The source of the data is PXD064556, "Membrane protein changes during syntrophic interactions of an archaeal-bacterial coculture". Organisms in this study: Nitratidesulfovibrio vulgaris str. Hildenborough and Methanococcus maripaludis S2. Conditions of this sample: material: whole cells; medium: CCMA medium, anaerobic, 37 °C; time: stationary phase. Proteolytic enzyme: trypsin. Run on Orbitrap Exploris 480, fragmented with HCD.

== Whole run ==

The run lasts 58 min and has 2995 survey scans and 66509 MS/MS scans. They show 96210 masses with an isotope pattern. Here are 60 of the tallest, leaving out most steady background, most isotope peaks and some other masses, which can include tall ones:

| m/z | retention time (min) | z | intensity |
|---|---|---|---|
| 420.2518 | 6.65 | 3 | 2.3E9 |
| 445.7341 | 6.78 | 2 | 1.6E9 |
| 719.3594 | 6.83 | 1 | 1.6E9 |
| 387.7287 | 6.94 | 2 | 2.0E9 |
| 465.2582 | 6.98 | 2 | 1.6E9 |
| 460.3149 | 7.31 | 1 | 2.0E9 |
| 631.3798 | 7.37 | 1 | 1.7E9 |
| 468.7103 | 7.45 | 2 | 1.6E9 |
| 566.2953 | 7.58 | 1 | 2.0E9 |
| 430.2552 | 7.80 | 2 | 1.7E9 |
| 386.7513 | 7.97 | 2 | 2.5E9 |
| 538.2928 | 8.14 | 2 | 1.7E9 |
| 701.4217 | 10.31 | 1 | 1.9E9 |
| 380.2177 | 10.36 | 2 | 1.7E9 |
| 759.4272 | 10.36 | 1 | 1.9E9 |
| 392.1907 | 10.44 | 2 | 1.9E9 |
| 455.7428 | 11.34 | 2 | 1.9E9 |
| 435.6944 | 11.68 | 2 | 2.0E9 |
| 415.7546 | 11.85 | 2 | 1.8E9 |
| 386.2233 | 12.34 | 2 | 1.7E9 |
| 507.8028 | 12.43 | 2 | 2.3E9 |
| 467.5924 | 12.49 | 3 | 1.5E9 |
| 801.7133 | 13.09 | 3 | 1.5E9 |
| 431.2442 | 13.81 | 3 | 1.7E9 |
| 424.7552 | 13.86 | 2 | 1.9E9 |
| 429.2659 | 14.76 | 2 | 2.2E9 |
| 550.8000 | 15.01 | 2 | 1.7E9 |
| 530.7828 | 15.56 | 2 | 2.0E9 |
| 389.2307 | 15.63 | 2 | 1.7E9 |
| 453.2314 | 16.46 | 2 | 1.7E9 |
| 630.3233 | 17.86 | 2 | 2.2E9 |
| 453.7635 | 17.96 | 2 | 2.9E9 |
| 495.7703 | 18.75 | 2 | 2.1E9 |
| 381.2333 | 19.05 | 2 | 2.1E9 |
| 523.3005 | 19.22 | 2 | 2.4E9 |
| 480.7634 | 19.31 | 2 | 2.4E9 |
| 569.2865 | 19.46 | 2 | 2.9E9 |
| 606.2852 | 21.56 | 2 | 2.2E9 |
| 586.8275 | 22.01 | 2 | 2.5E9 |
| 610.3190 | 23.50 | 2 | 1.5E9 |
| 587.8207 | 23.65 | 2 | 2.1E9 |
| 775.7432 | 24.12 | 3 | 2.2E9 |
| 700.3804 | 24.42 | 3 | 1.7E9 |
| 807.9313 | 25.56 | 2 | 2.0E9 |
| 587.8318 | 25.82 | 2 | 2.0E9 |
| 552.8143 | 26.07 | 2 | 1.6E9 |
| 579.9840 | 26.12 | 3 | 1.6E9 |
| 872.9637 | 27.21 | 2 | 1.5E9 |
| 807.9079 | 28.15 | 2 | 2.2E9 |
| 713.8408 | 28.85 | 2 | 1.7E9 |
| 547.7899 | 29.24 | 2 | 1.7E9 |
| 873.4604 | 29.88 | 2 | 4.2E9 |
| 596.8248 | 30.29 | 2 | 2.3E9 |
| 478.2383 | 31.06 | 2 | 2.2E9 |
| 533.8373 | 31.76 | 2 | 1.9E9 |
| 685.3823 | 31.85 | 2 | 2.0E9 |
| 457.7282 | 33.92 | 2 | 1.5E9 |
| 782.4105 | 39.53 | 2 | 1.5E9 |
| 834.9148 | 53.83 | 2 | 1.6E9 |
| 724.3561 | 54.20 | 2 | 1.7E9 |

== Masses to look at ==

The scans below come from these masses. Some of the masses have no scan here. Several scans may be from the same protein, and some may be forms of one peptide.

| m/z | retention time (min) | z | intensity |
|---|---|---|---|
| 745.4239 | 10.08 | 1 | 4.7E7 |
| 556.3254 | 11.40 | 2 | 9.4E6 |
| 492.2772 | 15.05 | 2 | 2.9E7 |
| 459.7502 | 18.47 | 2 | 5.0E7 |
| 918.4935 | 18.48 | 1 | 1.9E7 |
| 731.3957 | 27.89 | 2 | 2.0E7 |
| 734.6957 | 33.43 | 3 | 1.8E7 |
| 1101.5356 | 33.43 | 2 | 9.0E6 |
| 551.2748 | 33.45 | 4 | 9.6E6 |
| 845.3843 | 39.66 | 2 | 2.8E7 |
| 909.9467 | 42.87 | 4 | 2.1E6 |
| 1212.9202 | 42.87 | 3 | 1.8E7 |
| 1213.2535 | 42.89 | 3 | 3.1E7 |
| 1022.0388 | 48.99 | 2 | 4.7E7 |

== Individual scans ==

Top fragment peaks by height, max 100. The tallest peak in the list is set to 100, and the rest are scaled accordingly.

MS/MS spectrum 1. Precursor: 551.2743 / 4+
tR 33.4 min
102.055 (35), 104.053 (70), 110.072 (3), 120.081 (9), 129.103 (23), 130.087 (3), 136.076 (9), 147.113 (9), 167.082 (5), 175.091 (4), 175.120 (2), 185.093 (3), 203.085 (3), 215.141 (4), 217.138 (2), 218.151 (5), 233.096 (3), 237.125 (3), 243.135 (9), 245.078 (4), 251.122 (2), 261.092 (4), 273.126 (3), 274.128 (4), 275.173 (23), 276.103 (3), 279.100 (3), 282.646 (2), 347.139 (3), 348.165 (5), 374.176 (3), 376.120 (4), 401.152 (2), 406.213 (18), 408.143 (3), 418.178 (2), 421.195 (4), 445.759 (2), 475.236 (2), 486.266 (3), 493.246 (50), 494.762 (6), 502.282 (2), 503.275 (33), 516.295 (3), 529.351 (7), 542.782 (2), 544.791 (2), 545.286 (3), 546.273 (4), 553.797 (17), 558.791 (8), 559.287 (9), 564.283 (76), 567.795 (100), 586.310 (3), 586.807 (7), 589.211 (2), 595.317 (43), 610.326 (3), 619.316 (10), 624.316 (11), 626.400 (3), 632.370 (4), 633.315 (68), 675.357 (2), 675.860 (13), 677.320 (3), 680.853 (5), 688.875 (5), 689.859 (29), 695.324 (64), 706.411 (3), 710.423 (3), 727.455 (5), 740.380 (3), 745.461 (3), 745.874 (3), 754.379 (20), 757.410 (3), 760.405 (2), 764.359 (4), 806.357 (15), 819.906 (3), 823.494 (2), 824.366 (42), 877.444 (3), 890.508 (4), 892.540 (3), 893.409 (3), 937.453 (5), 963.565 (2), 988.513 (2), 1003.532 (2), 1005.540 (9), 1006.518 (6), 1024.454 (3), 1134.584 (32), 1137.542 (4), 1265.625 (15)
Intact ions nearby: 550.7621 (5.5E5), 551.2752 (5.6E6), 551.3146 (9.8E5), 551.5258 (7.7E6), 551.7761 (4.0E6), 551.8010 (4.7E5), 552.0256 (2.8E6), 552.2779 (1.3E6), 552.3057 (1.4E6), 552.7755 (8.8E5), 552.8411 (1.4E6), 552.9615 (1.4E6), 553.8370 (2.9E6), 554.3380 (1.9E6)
Top hit: KLDRITYDEMLEMASMGAK
Estimated probability: 99%
Source protein: Aspartokinase (DVU_1913, Q72AS8, Nitratidesulfovibrio vulgaris)
Assigned peaks: 147.113: y_1; 218.151: y_2; 275.173: y_3; 406.213: y_4; 493.246: y_5; 564.283: y_6; 282.646: y_6(2+); 695.324: y_7; 348.165: y_7(2+); 824.366: y_8; 937.453: y_9; 626.400: b_5; 727.455: b_6; 890.508: b_7; 445.759: b_7(2+); 1005.540: b_8; 503.275: b_8(2+); 1134.584: b_9; 567.795: b_9(2+); 1265.625: b_10; 633.315: b_10(2+); 689.859: b_11(2+); 754.379: b_12(2+); 819.906: b_13(2+); 129.103: y_1-H2O; 130.087: y_1-NH3; 475.236: y_5-H2O; 546.273: y_6-H2O; 806.357: y_8-H2O; 710.423: b_6-NH3; 988.513: b_8-NH3; 494.762: b_8-NH3(2+); 558.791: b_9-H2O(2+); 559.287: b_9-NH3(2+); 624.316: b_10-H2O(2+); 680.853: b_11-H2O(2+); 175.091: internal MA-CO; 203.085: internal MA; 215.141: internal IT; 233.096: internal EM-CO; 243.135: internal LE; 245.078: internal DE; 261.092: internal EM; 276.103: internal SMG; 279.100: internal YD; 347.139: internal ASMG; 374.176: internal EML; 376.120: internal DEM; 408.143: internal YDE; 486.266: internal DRIT; 102.055: E immonium; 104.053: M immonium; 136.076: Y immonium

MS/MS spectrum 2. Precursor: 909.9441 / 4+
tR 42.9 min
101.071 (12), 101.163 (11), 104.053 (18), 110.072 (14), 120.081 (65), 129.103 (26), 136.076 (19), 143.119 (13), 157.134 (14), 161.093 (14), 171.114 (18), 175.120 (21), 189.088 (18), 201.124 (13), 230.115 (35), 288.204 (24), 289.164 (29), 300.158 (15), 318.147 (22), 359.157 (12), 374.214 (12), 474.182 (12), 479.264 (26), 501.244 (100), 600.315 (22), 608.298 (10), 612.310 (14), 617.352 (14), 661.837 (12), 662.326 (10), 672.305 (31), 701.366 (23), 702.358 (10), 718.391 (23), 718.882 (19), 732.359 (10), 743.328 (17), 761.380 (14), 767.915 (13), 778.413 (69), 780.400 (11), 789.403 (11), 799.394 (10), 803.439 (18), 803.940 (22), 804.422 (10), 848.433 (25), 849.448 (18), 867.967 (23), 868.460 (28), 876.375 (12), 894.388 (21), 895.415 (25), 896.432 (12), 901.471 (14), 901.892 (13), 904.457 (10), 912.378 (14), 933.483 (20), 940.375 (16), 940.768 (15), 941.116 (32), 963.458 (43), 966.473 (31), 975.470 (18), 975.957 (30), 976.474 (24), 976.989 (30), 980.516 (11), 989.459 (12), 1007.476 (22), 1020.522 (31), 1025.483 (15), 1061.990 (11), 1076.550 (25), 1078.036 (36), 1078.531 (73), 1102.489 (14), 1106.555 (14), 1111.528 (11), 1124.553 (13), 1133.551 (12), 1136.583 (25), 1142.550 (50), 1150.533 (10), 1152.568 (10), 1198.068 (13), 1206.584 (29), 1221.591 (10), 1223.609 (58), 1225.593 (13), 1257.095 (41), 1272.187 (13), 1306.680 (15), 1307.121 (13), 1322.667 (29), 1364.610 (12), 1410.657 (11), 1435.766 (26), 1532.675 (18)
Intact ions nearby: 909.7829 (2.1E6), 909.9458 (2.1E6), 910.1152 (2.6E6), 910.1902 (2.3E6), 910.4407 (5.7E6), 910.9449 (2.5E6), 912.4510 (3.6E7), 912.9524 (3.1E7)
Top hit: STFTDTTGTLVTQEDSSMEAVLVSGIAYDKDQAR
Estimated probability: 99%
Source protein: Aspartokinase (DVU_1913, Q72AS8, Nitratidesulfovibrio vulgaris)
Assigned peaks: 175.120: y_1; 374.214: y_3; 617.352: y_5; 732.359: y_6; 895.415: y_7; 966.473: y_8; 1136.583: y_10; 1223.609: y_11; 612.310: y_11(2+); 1322.667: y_12; 661.837: y_12(2+); 1435.766: y_13; 718.391: y_13(2+); 479.264: y_13(3+); 767.915: y_14(2+); 803.439: y_15(2+); 867.967: y_16(2+); 933.483: y_17(2+); 976.989: y_18(2+); 1020.522: y_19(2+); 1078.036: y_20(2+); 1142.550: y_21(2+); 1206.584: y_22(2+); 1257.095: y_23(2+); 189.088: b_2; 912.378: b_9; 1025.483: b_10; 1124.553: b_11; 1225.593: b_12; 600.315: y_5-NH3; 1133.551: y_21-H2O(2+); 1198.068: y_22-NH3(2+); 318.147: b_3-H2O; 894.388: b_9-H2O; 1007.476: b_10-H2O; 1106.555: b_11-H2O; 161.093: a_2; 201.124: internal VT; 230.115: internal TQ; 359.157: internal TQE; 474.182: internal TQED; 101.071: Q immonium; 104.053: M immonium; 120.081: F immonium; 136.076: Y immonium; 803.940: y_15(2+) iso1; 1078.531: y_20(2+) iso1
Likely interfering peptide: AVEPGPGGLPPFTNDAMIDFTVPDNR/3 at m/z 909.78, with 171.114: b_2; 289.164: y_2; 300.158: b_3; 501.244: y_4; 701.366: y_6; 778.413: b_9; 848.433: y_7; 963.458: y_8; 1076.550: y_9

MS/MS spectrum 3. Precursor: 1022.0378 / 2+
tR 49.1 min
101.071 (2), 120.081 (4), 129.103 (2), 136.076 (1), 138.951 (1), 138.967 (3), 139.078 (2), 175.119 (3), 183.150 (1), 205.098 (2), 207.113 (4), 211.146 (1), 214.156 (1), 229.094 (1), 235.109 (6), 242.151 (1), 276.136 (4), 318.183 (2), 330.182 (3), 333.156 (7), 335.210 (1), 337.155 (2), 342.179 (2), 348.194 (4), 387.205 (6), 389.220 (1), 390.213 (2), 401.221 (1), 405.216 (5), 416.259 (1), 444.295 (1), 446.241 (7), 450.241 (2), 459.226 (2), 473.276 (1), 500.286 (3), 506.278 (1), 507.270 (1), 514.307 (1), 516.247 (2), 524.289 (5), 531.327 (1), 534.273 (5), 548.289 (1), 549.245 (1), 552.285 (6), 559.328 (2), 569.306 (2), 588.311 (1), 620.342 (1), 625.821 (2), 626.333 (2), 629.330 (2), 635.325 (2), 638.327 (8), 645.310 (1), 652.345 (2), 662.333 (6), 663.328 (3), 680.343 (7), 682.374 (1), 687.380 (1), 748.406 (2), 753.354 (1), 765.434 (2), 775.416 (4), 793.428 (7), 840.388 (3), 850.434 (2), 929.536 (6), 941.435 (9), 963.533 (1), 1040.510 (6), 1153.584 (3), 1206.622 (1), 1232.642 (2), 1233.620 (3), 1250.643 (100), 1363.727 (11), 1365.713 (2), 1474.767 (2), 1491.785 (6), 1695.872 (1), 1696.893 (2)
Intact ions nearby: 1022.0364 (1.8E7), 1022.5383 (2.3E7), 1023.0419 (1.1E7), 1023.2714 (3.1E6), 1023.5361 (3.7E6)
Top hit: SFLGFQIPIVTSDTFGSAR
Estimated probability: 99%
Source protein: Aspartokinase (DVU_1913, Q72AS8, Nitratidesulfovibrio vulgaris)
Assigned peaks: 175.119: y_1; 390.213: y_4; 638.327: y_6; 753.354: y_7; 840.388: y_8; 941.435: y_9; 1040.510: y_10; 1153.584: y_11; 1250.643: y_12; 625.821: y_12(2+); 1363.727: y_13; 682.374: y_13(2+); 1491.785: y_14; 1695.872: y_16; 235.109: b_2; 348.194: b_3; 405.216: b_4; 552.285: b_5; 680.343: b_6; 793.428: b_7; 1232.642: y_12-H2O; 1233.620: y_12-NH3; 1474.767: y_14-NH3; 330.182: b_3-H2O; 387.205: b_4-H2O; 534.273: b_5-H2O; 662.333: b_6-H2O; 775.416: b_7-H2O; 207.113: a_2; 524.289: a_5; 652.345: a_6; 765.434: a_7; 183.150: internal IP-CO; 205.098: internal GF; 211.146: internal IP; 214.156: internal QI-CO; 242.151: internal QI; 276.136: internal FQ; 318.183: internal FLG; 333.156: internal GFQ; 389.220: internal FQI; 446.241: internal LGFQ; 101.071: Q immonium; 120.081: F immonium

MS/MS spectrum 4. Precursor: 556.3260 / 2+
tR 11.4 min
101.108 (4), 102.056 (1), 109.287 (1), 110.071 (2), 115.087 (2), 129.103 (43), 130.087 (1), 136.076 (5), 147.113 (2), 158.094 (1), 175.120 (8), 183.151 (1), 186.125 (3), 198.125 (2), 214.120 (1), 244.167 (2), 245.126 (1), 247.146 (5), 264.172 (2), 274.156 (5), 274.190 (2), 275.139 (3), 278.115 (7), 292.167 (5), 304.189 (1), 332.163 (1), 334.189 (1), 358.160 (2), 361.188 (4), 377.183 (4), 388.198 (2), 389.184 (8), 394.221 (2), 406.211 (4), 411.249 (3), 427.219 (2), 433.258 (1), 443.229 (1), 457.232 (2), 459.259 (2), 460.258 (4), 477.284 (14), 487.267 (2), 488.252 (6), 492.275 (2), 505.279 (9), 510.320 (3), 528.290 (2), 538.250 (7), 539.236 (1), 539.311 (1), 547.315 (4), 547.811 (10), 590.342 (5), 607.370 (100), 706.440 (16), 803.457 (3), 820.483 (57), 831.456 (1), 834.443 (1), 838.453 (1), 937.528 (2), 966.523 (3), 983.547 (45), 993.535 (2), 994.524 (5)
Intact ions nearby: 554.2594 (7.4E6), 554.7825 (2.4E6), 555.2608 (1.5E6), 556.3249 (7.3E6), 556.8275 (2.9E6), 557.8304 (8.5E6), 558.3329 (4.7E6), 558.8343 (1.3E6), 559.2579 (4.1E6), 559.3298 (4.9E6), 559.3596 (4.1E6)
Top hit: KYNVPVHVR
Estimated probability: 99%
Source protein: Aspartokinase (DVU_1913, Q72AS8, Nitratidesulfovibrio vulgaris)
Assigned peaks: 175.120: y_1; 274.190: y_2; 411.249: y_3; 510.320: y_4; 607.370: y_5; 304.189: y_5(2+); 706.440: y_6; 820.483: y_7; 983.547: y_8; 492.275: y_8(2+); 292.167: b_2; 406.211: b_3; 505.279: b_4; 838.453: b_7; 937.528: b_8; 158.094: y_1-NH3; 394.221: y_3-NH3; 247.146: y_4-NH3(2+); 590.342: y_5-NH3; 803.457: y_7-NH3; 966.523: y_8-NH3; 274.156: b_2-H2O; 275.139: b_2-NH3; 388.198: b_3-H2O; 389.184: b_3-NH3; 487.267: b_4-H2O; 488.252: b_4-NH3; 101.108: a_1; 264.172: a_2; 477.284: a_4; 547.315: parent-H2O(2+); 547.811: parent-NH3(2+); 186.125: internal NV-CO; 214.120: internal NV; 278.115: internal YN; 334.189: internal PVH; 377.183: internal YNV; 433.258: internal VPVH; 110.071: H immonium; 136.076: Y immonium

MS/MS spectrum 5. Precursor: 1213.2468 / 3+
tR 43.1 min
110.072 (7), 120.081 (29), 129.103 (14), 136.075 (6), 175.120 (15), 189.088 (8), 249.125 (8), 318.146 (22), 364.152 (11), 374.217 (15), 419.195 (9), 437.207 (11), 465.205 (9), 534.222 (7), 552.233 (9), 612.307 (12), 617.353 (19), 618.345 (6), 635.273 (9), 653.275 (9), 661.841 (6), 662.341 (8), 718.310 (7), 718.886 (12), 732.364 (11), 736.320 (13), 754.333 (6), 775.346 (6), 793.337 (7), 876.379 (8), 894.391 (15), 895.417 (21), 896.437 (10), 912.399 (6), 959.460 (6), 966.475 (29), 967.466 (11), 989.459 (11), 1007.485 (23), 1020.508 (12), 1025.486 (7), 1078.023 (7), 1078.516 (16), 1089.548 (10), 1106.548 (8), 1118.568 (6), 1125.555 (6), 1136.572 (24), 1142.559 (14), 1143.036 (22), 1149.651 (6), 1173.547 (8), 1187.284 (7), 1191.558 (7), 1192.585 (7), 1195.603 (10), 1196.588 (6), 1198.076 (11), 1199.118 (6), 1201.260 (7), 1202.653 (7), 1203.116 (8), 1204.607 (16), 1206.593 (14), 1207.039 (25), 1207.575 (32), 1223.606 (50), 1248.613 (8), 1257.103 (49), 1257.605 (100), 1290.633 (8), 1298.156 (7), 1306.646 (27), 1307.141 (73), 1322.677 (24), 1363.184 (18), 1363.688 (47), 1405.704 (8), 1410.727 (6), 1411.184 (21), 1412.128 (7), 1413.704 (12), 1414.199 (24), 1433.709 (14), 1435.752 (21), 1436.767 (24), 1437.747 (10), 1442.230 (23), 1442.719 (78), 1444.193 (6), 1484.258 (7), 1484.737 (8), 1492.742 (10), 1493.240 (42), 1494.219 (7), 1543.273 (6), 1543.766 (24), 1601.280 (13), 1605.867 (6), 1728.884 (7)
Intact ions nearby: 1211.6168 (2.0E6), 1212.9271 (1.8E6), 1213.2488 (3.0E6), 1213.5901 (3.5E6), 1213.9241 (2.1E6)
Top hit: STFTDTTGTLVTQEDSSMEAVLVSGIAYDKDQAR as its M+1 isotope
Estimated probability: 70%
Not ruled out: STFTDTTGTLVTQ(deam)EDSSMEAVLVSGIAYDKDQAR 20%
The extra dalton could be deamidation or an isotope peak.
Source protein: Aspartokinase (DVU_1913, Q72AS8, Nitratidesulfovibrio vulgaris)
Assigned peaks under the best match: 175.120: y_1; 374.217: y_3; 732.364: y_6; 895.417: y_7; 966.475: y_8; 1136.572: y_10; 1223.606: y_11; 612.307: y_11(2+); 1322.677: y_12; 661.841: y_12(2+); 1435.752: y_13; 1605.867: y_15; 1020.508: y_19(2+); 1078.023: y_20(2+); 1142.559: y_21(2+); 1206.593: y_22(2+); 1257.103: y_23(2+); 1306.646: y_24(2+); 1363.184: y_25(2+); 1413.704: y_26(2+); 1442.230: y_27(2+); 1492.742: y_28(2+); 1543.273: y_29(2+); 189.088: b_2; 437.207: b_4; 552.233: b_5; 653.275: b_6; 754.333: b_7; 912.399: b_9; 1025.486: b_10; 1118.568: y_10-H2O; 1198.076: y_22-NH3(2+); 1248.613: y_23-NH3(2+); 1433.709: y_27-NH3(2+); 318.146: b_3-H2O; 419.195: b_4-H2O; 534.222: b_5-H2O; 635.273: b_6-H2O; 736.320: b_7-H2O; 793.337: b_8-H2O; 894.391: b_9-H2O; 1007.485: b_10-H2O; 1106.548: b_11-H2O; 1207.575: b_12-H2O; 249.125: internal TF; 364.152: internal FTD; 120.081: F immonium; 136.075: Y immonium; 662.341: y_12(2+) iso1; 1078.516: y_20(2+) iso1; 1257.605: y_23(2+) iso1; 1307.141: y_24(2+) iso1; 1363.688: y_25(2+) iso1; 1414.199: y_26(2+) iso1; 1436.767: y_13 iso1; 1442.719: y_27(2+) iso1; 1493.240: y_28(2+) iso1; 1543.766: y_29(2+) iso1

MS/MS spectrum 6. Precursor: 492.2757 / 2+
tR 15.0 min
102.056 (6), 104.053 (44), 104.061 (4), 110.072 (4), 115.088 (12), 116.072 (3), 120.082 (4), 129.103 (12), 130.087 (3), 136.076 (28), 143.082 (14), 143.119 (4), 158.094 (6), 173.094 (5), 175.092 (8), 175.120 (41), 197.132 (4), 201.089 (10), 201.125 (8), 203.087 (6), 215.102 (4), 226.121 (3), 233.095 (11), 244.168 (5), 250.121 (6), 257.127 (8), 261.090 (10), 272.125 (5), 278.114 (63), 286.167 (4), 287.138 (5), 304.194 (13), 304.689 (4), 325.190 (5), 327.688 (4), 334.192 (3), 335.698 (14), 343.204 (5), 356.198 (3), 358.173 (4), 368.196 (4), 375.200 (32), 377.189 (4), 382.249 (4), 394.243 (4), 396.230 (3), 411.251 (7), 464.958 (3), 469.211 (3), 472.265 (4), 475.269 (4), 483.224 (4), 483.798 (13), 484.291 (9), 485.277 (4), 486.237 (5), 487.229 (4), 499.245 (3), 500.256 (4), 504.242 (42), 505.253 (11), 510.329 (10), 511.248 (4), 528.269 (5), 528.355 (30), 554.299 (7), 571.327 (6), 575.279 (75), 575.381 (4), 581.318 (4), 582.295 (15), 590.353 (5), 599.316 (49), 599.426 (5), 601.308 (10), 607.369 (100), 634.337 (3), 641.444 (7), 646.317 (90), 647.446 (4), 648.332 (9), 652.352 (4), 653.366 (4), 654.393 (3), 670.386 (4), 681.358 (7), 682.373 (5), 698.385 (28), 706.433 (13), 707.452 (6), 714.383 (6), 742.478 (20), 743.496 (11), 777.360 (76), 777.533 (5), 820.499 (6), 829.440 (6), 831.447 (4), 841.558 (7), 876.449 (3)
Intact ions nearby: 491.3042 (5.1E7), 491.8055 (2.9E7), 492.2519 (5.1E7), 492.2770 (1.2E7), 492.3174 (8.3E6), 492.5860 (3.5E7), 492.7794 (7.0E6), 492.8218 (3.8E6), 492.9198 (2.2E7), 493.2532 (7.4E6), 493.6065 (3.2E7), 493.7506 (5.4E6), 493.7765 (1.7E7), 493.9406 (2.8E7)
Against scan 4, this peptide measures about 128.10 Da lighter. Recurring here: scan 4's y_1, y_3, y_5 and y_6. Moved by the same mass: scan 4's b_3 to 278.114 (b_2 here), b_4 to 377.189 (b_3 here).
Top hit: YNVPVHVR
Estimated probability: 90%
Source protein: Aspartokinase (DVU_1913, Q72AS8, Nitratidesulfovibrio vulgaris)
Assigned peaks: 175.120: y_1; 411.251: y_3; 607.369: y_5; 706.433: y_6; 278.114: b_2; 377.189: b_3; 158.094: y_1-NH3; 261.090: b_2-NH3; 250.121: a_2; 110.072: H immonium; 136.076: Y immonium
Likely interfering peptide: VDKANAVMAAEAER/3 at m/z 492.25, with 215.102: b_2; 375.200: y_3; 504.242: y_4; 575.279: y_5; 599.316: b_6; 646.317: y_6; 698.385: b_7; 777.360: y_7

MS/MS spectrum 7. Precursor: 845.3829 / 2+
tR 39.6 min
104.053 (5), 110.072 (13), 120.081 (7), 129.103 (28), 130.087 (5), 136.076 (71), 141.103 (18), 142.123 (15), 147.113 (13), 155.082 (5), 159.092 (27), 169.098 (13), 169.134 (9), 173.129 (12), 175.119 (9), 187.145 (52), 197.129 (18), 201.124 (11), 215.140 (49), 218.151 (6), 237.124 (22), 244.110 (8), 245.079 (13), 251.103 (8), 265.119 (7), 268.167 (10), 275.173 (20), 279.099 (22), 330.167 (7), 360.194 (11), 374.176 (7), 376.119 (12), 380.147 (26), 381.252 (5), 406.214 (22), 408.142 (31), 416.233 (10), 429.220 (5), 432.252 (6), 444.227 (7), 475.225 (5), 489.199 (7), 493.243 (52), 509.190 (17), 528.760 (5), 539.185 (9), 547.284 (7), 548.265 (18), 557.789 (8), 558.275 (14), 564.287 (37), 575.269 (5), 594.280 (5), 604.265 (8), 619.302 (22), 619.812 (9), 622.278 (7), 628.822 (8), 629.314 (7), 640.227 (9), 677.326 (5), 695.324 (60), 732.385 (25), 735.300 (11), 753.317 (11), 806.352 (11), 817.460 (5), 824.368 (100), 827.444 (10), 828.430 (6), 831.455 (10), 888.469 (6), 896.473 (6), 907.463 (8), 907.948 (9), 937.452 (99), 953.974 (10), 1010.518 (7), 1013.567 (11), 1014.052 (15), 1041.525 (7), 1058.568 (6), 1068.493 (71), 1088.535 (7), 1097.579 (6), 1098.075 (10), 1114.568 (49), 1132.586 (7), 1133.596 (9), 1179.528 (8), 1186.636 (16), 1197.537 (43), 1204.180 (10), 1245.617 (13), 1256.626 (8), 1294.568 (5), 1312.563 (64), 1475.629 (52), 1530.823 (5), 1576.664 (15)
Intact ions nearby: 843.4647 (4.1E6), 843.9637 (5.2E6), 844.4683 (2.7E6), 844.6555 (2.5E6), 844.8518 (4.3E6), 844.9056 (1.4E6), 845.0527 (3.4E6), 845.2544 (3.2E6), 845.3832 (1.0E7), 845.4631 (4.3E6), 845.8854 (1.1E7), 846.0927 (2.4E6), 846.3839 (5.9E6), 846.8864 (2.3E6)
Against scan 1, the neutral mass is about 512.32 Da lighter. The peaks in common include scan 1's y_2, y_3, y_4, y_5, y_6, y_7, y_8 and y_9. Moved by the same mass: scan 1's b_6 to 215.140 (b_2 here), b_9 to 622.278 (b_5 here), b_10 to 753.317 (b_6 here).
Top hit: ITYDEMLEMASMGAK
Estimated probability: 99%
Source protein: Aspartokinase (DVU_1913, Q72AS8, Nitratidesulfovibrio vulgaris)
Assigned peaks: 147.113: y_1; 218.151: y_2; 275.173: y_3; 406.214: y_4; 493.243: y_5; 564.287: y_6; 695.324: y_7; 824.368: y_8; 937.452: y_9; 1068.493: y_10; 1312.563: y_12; 1475.629: y_13; 1576.664: y_14; 215.140: b_2; 622.278: b_5; 753.317: b_6; 129.103: y_1-H2O; 130.087: y_1-NH3; 201.124: y_2-NH3; 806.352: y_8-H2O; 197.129: b_2-H2O; 360.194: b_3-H2O; 475.225: b_4-H2O; 604.265: b_5-H2O; 735.300: b_6-H2O; 187.145: a_2; 594.280: a_5; 237.124: internal TY-CO; 245.079: internal DE; 251.103: internal YD-CO; 265.119: internal TY; 279.099: internal YD; 374.176: internal EML; 376.119: internal DEM; 380.147: internal TYD; 408.142: internal YDE; 509.190: internal TYDE; 539.185: internal YDEM; 104.053: M immonium; 136.076: Y immonium

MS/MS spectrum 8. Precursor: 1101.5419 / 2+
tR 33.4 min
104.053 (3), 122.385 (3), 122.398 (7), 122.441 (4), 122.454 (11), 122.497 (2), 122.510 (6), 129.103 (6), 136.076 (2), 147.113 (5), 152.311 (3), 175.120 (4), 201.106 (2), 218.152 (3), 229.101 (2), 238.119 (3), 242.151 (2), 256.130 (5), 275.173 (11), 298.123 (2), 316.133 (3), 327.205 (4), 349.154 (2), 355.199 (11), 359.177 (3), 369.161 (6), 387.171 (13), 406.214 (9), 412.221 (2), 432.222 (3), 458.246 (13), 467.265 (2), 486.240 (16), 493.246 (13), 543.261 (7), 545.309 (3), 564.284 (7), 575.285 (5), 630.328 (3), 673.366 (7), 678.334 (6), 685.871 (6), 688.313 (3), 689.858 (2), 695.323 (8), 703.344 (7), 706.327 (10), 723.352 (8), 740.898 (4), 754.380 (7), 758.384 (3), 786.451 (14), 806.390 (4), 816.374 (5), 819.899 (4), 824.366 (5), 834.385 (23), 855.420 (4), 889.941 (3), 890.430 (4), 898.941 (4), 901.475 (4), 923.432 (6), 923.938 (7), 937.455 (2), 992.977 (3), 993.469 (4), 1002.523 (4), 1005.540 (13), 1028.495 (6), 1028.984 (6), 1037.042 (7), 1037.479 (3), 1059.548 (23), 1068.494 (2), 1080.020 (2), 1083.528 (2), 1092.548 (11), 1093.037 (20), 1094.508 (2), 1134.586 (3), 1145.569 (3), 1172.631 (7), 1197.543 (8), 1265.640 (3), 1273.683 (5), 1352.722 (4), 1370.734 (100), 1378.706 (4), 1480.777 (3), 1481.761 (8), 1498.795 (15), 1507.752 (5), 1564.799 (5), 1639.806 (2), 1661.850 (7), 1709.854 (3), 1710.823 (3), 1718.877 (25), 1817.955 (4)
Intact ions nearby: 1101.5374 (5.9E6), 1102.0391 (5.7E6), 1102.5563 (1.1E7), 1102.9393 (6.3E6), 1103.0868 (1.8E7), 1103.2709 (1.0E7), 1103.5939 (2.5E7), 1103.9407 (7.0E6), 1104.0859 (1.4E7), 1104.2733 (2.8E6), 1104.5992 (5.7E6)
Same neutral mass as scan 1, at another charge and at about the same time. Shared peaks include scan 1's y_2, y_3, y_4, y_5, y_6, y_7, y_8 and y_9.
Top hit: KLDRITYDEMLEMASMGAK
Estimated probability: 99%
Source protein: Aspartokinase (DVU_1913, Q72AS8, Nitratidesulfovibrio vulgaris)
Assigned peaks: 147.113: y_1; 218.152: y_2; 275.173: y_3; 406.214: y_4; 493.246: y_5; 564.284: y_6; 695.323: y_7; 824.366: y_8; 937.455: y_9; 1068.494: y_10; 1197.543: y_11; 923.432: y_16(2+); 1037.479: y_18(2+); 1005.540: b_8; 1134.586: b_9; 1265.640: b_10; 1378.706: b_11; 689.858: b_11(2+); 1507.752: b_12; 754.380: b_12(2+); 819.899: b_13(2+); 855.420: b_14(2+); 898.941: b_15(2+); 992.977: b_17(2+); 1028.495: b_18(2+); 129.103: y_1-H2O; 1028.984: y_18-NH3(2+); 889.941: b_15-H2O(2+); 890.430: b_15-NH3(2+); 1092.548: parent-H2O(2+); 1093.037: parent-NH3(2+); 104.053: M immonium; 136.076: Y immonium; 923.938: y_16(2+) iso1

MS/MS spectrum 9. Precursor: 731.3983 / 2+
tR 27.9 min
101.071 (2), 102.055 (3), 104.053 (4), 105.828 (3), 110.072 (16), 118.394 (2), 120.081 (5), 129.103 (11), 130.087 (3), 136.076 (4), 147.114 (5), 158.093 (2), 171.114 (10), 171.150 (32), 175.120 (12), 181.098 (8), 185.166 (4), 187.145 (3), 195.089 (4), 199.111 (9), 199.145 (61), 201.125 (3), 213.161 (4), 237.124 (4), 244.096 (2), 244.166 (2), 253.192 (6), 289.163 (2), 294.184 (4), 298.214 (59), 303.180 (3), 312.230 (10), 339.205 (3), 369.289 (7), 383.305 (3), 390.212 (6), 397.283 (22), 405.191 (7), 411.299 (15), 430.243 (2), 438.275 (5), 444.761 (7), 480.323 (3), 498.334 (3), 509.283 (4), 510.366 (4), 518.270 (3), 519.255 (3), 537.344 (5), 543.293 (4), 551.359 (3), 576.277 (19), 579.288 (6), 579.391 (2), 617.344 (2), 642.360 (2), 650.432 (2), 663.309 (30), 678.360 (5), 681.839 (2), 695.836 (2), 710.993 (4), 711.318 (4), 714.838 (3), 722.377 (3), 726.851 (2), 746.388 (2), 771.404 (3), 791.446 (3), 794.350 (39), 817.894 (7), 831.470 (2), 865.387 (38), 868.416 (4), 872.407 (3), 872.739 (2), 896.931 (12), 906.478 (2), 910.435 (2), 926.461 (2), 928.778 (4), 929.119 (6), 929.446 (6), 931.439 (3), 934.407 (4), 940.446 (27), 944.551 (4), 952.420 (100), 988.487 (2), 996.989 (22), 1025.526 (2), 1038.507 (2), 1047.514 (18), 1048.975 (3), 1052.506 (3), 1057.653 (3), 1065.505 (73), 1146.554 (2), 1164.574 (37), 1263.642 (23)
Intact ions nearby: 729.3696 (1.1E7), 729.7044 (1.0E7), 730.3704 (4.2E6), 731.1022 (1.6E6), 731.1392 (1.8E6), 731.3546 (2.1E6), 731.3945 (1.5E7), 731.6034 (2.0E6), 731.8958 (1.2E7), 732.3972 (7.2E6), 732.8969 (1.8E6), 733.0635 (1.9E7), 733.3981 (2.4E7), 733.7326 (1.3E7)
Top hit: VVVVLSAMSGETNR
Estimated probability: 99%
Source protein: Aspartokinase (DVU_1913, Q72AS8, Nitratidesulfovibrio vulgaris)
Assigned peaks: 175.120: y_1; 289.163: y_2; 390.212: y_3; 519.255: y_4; 576.277: y_5; 663.309: y_6; 794.350: y_7; 865.387: y_8; 952.420: y_9; 1065.505: y_10; 1164.574: y_11; 1263.642: y_12; 199.145: b_2; 298.214: b_3; 397.283: b_4; 510.366: b_5; 158.093: y_1-NH3; 934.407: y_9-H2O; 1146.554: y_11-H2O; 579.391: b_6-H2O; 650.432: b_7-H2O; 171.150: a_2; 369.289: a_4; 185.166: internal VL-CO; 201.125: internal LS; 213.161: internal VL; 312.230: internal VVL; 411.299: internal VVVL; 102.055: E immonium; 104.053: M immonium

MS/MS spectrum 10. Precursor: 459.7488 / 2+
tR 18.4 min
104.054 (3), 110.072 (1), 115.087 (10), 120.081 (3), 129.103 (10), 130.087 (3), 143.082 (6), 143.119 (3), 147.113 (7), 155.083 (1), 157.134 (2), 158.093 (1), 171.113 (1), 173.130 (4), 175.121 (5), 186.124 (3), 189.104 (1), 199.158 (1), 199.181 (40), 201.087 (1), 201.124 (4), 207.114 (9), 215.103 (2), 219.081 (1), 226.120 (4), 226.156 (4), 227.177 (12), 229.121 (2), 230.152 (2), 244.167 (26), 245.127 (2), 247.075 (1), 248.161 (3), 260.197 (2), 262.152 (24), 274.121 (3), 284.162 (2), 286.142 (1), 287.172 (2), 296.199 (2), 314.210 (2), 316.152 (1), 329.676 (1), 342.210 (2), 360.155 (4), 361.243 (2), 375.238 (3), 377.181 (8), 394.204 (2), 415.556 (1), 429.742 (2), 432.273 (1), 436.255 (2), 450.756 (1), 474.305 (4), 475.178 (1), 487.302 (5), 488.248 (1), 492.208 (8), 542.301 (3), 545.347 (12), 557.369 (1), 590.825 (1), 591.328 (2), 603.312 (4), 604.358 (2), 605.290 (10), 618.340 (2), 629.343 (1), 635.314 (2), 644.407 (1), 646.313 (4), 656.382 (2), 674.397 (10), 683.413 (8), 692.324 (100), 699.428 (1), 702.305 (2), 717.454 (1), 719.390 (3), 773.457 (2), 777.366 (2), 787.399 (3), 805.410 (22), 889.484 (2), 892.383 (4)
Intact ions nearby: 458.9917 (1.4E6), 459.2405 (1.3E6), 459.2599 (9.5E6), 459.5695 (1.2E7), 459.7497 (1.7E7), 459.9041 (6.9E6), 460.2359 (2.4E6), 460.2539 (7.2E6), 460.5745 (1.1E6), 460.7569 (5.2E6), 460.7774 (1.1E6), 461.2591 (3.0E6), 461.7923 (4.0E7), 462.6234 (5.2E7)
Top hit: ILSIDDSR
Estimated probability: 99%
Source protein: Aspartokinase (DVU_1913, Q72AS8, Nitratidesulfovibrio vulgaris)
Assigned peaks: 175.121: y_1; 262.152: y_2; 377.181: y_3; 492.208: y_4; 605.290: y_5; 692.324: y_6; 805.410: y_7; 227.177: b_2; 314.210: b_3; 158.093: y_1-NH3; 245.127: y_2-NH3; 360.155: y_3-NH3; 475.178: y_4-NH3; 787.399: y_7-H2O; 394.204: y_7-H2O(2+); 296.199: b_3-H2O; 199.181: a_2; 173.130: internal LS-CO; 201.124: internal LS; 229.121: internal ID; 316.152: internal SID

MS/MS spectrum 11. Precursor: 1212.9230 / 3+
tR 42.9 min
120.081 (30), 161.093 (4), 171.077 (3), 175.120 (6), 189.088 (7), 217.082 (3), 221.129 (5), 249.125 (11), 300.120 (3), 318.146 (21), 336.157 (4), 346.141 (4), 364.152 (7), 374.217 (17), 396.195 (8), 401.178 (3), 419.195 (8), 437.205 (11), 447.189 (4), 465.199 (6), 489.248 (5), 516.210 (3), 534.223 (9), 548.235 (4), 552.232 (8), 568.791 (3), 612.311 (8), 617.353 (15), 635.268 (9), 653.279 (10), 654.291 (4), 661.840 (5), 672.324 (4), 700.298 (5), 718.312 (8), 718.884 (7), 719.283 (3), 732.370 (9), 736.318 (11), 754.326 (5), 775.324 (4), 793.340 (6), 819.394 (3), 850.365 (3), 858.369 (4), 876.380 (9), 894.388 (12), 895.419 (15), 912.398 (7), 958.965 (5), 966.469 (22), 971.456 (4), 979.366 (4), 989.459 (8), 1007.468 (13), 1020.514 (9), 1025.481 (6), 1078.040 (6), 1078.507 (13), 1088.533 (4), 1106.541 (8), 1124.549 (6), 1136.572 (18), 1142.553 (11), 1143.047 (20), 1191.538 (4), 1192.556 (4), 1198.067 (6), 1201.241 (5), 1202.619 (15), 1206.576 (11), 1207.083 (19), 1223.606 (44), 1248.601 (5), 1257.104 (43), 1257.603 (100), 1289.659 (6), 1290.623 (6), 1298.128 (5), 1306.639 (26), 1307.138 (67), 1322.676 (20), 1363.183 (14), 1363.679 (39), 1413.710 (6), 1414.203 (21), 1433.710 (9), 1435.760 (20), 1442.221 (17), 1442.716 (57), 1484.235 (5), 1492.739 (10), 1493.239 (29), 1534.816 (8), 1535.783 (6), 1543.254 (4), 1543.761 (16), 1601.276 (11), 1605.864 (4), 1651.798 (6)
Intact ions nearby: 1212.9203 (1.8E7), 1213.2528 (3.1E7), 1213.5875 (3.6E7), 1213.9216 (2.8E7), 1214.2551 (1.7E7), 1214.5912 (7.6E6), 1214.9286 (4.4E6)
Same neutral mass as scan 2, in a different charge state and at about the same time. Shared peaks include scan 2's y_12, y_12(2+), y_13, y_19(2+), y_20(2+), y_21(2+), y_22(2+) and y_23(2+).
Top hit: STFTDTTGTLVTQEDSSMEAVLVSGIAYDKDQAR
Estimated probability: 99%
Source protein: Aspartokinase (DVU_1913, Q72AS8, Nitratidesulfovibrio vulgaris)
Assigned peaks: 175.120: y_1; 374.217: y_3; 489.248: y_4; 732.370: y_6; 895.419: y_7; 966.469: y_8; 1136.572: y_10; 568.791: y_10(2+); 1223.606: y_11; 612.311: y_11(2+); 1322.676: y_12; 661.840: y_12(2+); 1435.760: y_13; 1534.816: y_14; 1605.864: y_15; 1020.514: y_19(2+); 1078.040: y_20(2+); 1142.553: y_21(2+); 1206.576: y_22(2+); 1257.104: y_23(2+); 1306.639: y_24(2+); 1363.183: y_25(2+); 1413.710: y_26(2+); 1442.221: y_27(2+); 1492.739: y_28(2+); 1543.254: y_29(2+); 189.088: b_2; 336.157: b_3; 437.205: b_4; 552.232: b_5; 653.279: b_6; 754.326: b_7; 912.398: b_9; 1025.481: b_10; 1124.549: b_11; 1198.067: y_22-NH3(2+); 1248.601: y_23-NH3(2+); 1298.128: y_24-NH3(2+); 1433.710: y_27-NH3(2+); 1484.235: y_28-NH3(2+); 171.077: b_2-H2O; 318.146: b_3-H2O; 419.195: b_4-H2O; 534.223: b_5-H2O; 635.268: b_6-H2O; 736.318: b_7-H2O; 793.340: b_8-H2O; 894.388: b_9-H2O; 1007.468: b_10-H2O; 1106.541: b_11-H2O; 161.093: a_2; 217.082: internal TD; 221.129: internal TF-CO; 249.125: internal TF; 346.141: internal FTD-H2O; 364.152: internal FTD; 465.199: internal TFTD; 120.081: F immonium; 1143.047: y_21(2+) iso1; 1207.083: y_22(2+) iso1; 1257.603: y_23(2+) iso1; 1307.138: y_24(2+) iso1; 1363.679: y_25(2+) iso1; 1493.239: y_28(2+) iso1

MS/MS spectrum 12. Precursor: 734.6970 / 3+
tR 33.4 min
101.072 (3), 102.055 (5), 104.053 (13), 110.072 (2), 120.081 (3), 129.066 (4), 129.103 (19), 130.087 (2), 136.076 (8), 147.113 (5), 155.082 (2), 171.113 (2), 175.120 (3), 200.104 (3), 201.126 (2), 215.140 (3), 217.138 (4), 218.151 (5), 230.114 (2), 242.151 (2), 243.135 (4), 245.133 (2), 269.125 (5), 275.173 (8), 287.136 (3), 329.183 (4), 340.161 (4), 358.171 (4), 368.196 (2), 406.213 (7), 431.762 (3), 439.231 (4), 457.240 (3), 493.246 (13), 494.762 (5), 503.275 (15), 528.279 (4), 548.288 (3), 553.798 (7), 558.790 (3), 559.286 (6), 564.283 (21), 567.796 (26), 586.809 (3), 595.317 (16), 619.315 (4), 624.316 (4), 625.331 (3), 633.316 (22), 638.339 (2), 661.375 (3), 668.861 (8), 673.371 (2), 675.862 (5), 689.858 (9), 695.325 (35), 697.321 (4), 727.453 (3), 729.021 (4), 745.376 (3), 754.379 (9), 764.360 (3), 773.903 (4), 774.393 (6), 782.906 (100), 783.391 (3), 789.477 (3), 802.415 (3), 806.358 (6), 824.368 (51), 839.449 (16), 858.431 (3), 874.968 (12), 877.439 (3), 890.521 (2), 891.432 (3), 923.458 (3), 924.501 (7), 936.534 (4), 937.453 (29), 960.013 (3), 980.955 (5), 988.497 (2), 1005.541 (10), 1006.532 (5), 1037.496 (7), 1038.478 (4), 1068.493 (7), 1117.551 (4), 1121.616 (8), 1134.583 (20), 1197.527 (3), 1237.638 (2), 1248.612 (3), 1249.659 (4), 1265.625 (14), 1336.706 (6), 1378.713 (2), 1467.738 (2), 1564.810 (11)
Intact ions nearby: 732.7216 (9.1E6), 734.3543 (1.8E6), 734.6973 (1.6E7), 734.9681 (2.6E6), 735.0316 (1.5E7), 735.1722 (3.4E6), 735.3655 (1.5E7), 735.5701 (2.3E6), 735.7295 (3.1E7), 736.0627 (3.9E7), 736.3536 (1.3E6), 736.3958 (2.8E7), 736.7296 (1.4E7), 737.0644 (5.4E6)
The same neutral mass as scan 8, in a different charge state and at about the same time. Recurring here: scan 8's y_5, y_6, y_7, y_8, y_9, y_10, y_11 and y_18(2+).
Top hit: KLDRITYDEMLEMASMGAK
Estimated probability: 99%
Source protein: Aspartokinase (DVU_1913, Q72AS8, Nitratidesulfovibrio vulgaris)
Assigned peaks: 147.113: y_1; 218.151: y_2; 275.173: y_3; 406.213: y_4; 493.246: y_5; 564.283: y_6; 695.325: y_7; 824.368: y_8; 937.453: y_9; 1068.493: y_10; 1197.527: y_11; 980.955: y_17(2+); 1037.496: y_18(2+); 727.453: b_6; 890.521: b_7; 1005.541: b_8; 503.275: b_8(2+); 1134.583: b_9; 567.796: b_9(2+); 1265.625: b_10; 633.316: b_10(2+); 1378.713: b_11; 689.858: b_11(2+); 754.379: b_12(2+); 129.103: y_1-H2O; 130.087: y_1-NH3; 201.126: y_2-NH3; 806.358: y_8-H2O; 494.762: b_8-NH3(2+); 1117.551: b_9-NH3; 558.790: b_9-H2O(2+); 559.286: b_9-NH3(2+); 624.316: b_10-H2O(2+); 745.376: b_12-H2O(2+); 1237.638: a_10; 729.021: parent-NH3(3+); 101.072: internal GA-CO; 129.066: internal GA; 215.140: internal IT; 217.138: internal ML-CO; 243.135: internal LE; 245.133: internal ML; 102.055: E immonium; 104.053: M immonium; 136.076: Y immonium

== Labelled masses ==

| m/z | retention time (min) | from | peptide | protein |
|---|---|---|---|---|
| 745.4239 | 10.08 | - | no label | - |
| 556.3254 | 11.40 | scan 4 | KYNVPVHVR | Aspartokinase (Q72AS8) |
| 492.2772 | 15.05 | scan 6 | YNVPVHVR | Aspartokinase (Q72AS8) |
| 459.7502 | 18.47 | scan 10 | ILSIDDSR | Aspartokinase (Q72AS8) |
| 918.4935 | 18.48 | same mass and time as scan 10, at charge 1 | ILSIDDSR | Aspartokinase (Q72AS8) |
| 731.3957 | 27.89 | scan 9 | VVVVLSAMSGETNR | Aspartokinase (Q72AS8) |
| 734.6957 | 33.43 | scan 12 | KLDRITYDEMLEMASMGAK | Aspartokinase (Q72AS8) |
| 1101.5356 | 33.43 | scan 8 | KLDRITYDEMLEMASMGAK | Aspartokinase (Q72AS8) |
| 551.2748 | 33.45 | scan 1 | KLDRITYDEMLEMASMGAK | Aspartokinase (Q72AS8) |
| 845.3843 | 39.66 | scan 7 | ITYDEMLEMASMGAK | Aspartokinase (Q72AS8) |
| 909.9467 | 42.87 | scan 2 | STFTDTTGTLVTQEDSSMEAVLVSGIAYDKDQAR | Aspartokinase (Q72AS8) |
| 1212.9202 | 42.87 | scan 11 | STFTDTTGTLVTQEDSSMEAVLVSGIAYDKDQAR | Aspartokinase (Q72AS8) |
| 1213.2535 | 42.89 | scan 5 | STFTDTTGTLVTQEDSSMEAVLVSGIAYDKDQAR as its M+1 isotope (uncertain) | Aspartokinase (Q72AS8) |
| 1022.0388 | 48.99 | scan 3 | SFLGFQIPIVTSDTFGSAR | Aspartokinase (Q72AS8) |

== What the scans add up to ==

- Scans 1, 2, 3, 4, 5, 6, 7, 8, 9, 10, 11 and 12: 8 peptides of Aspartokinase (DVU_1913, Q72AS8, Nitratidesulfovibrio vulgaris). These scans cover residues 36-49, 94-120, 191-209 and 221-263 of its 408 residues.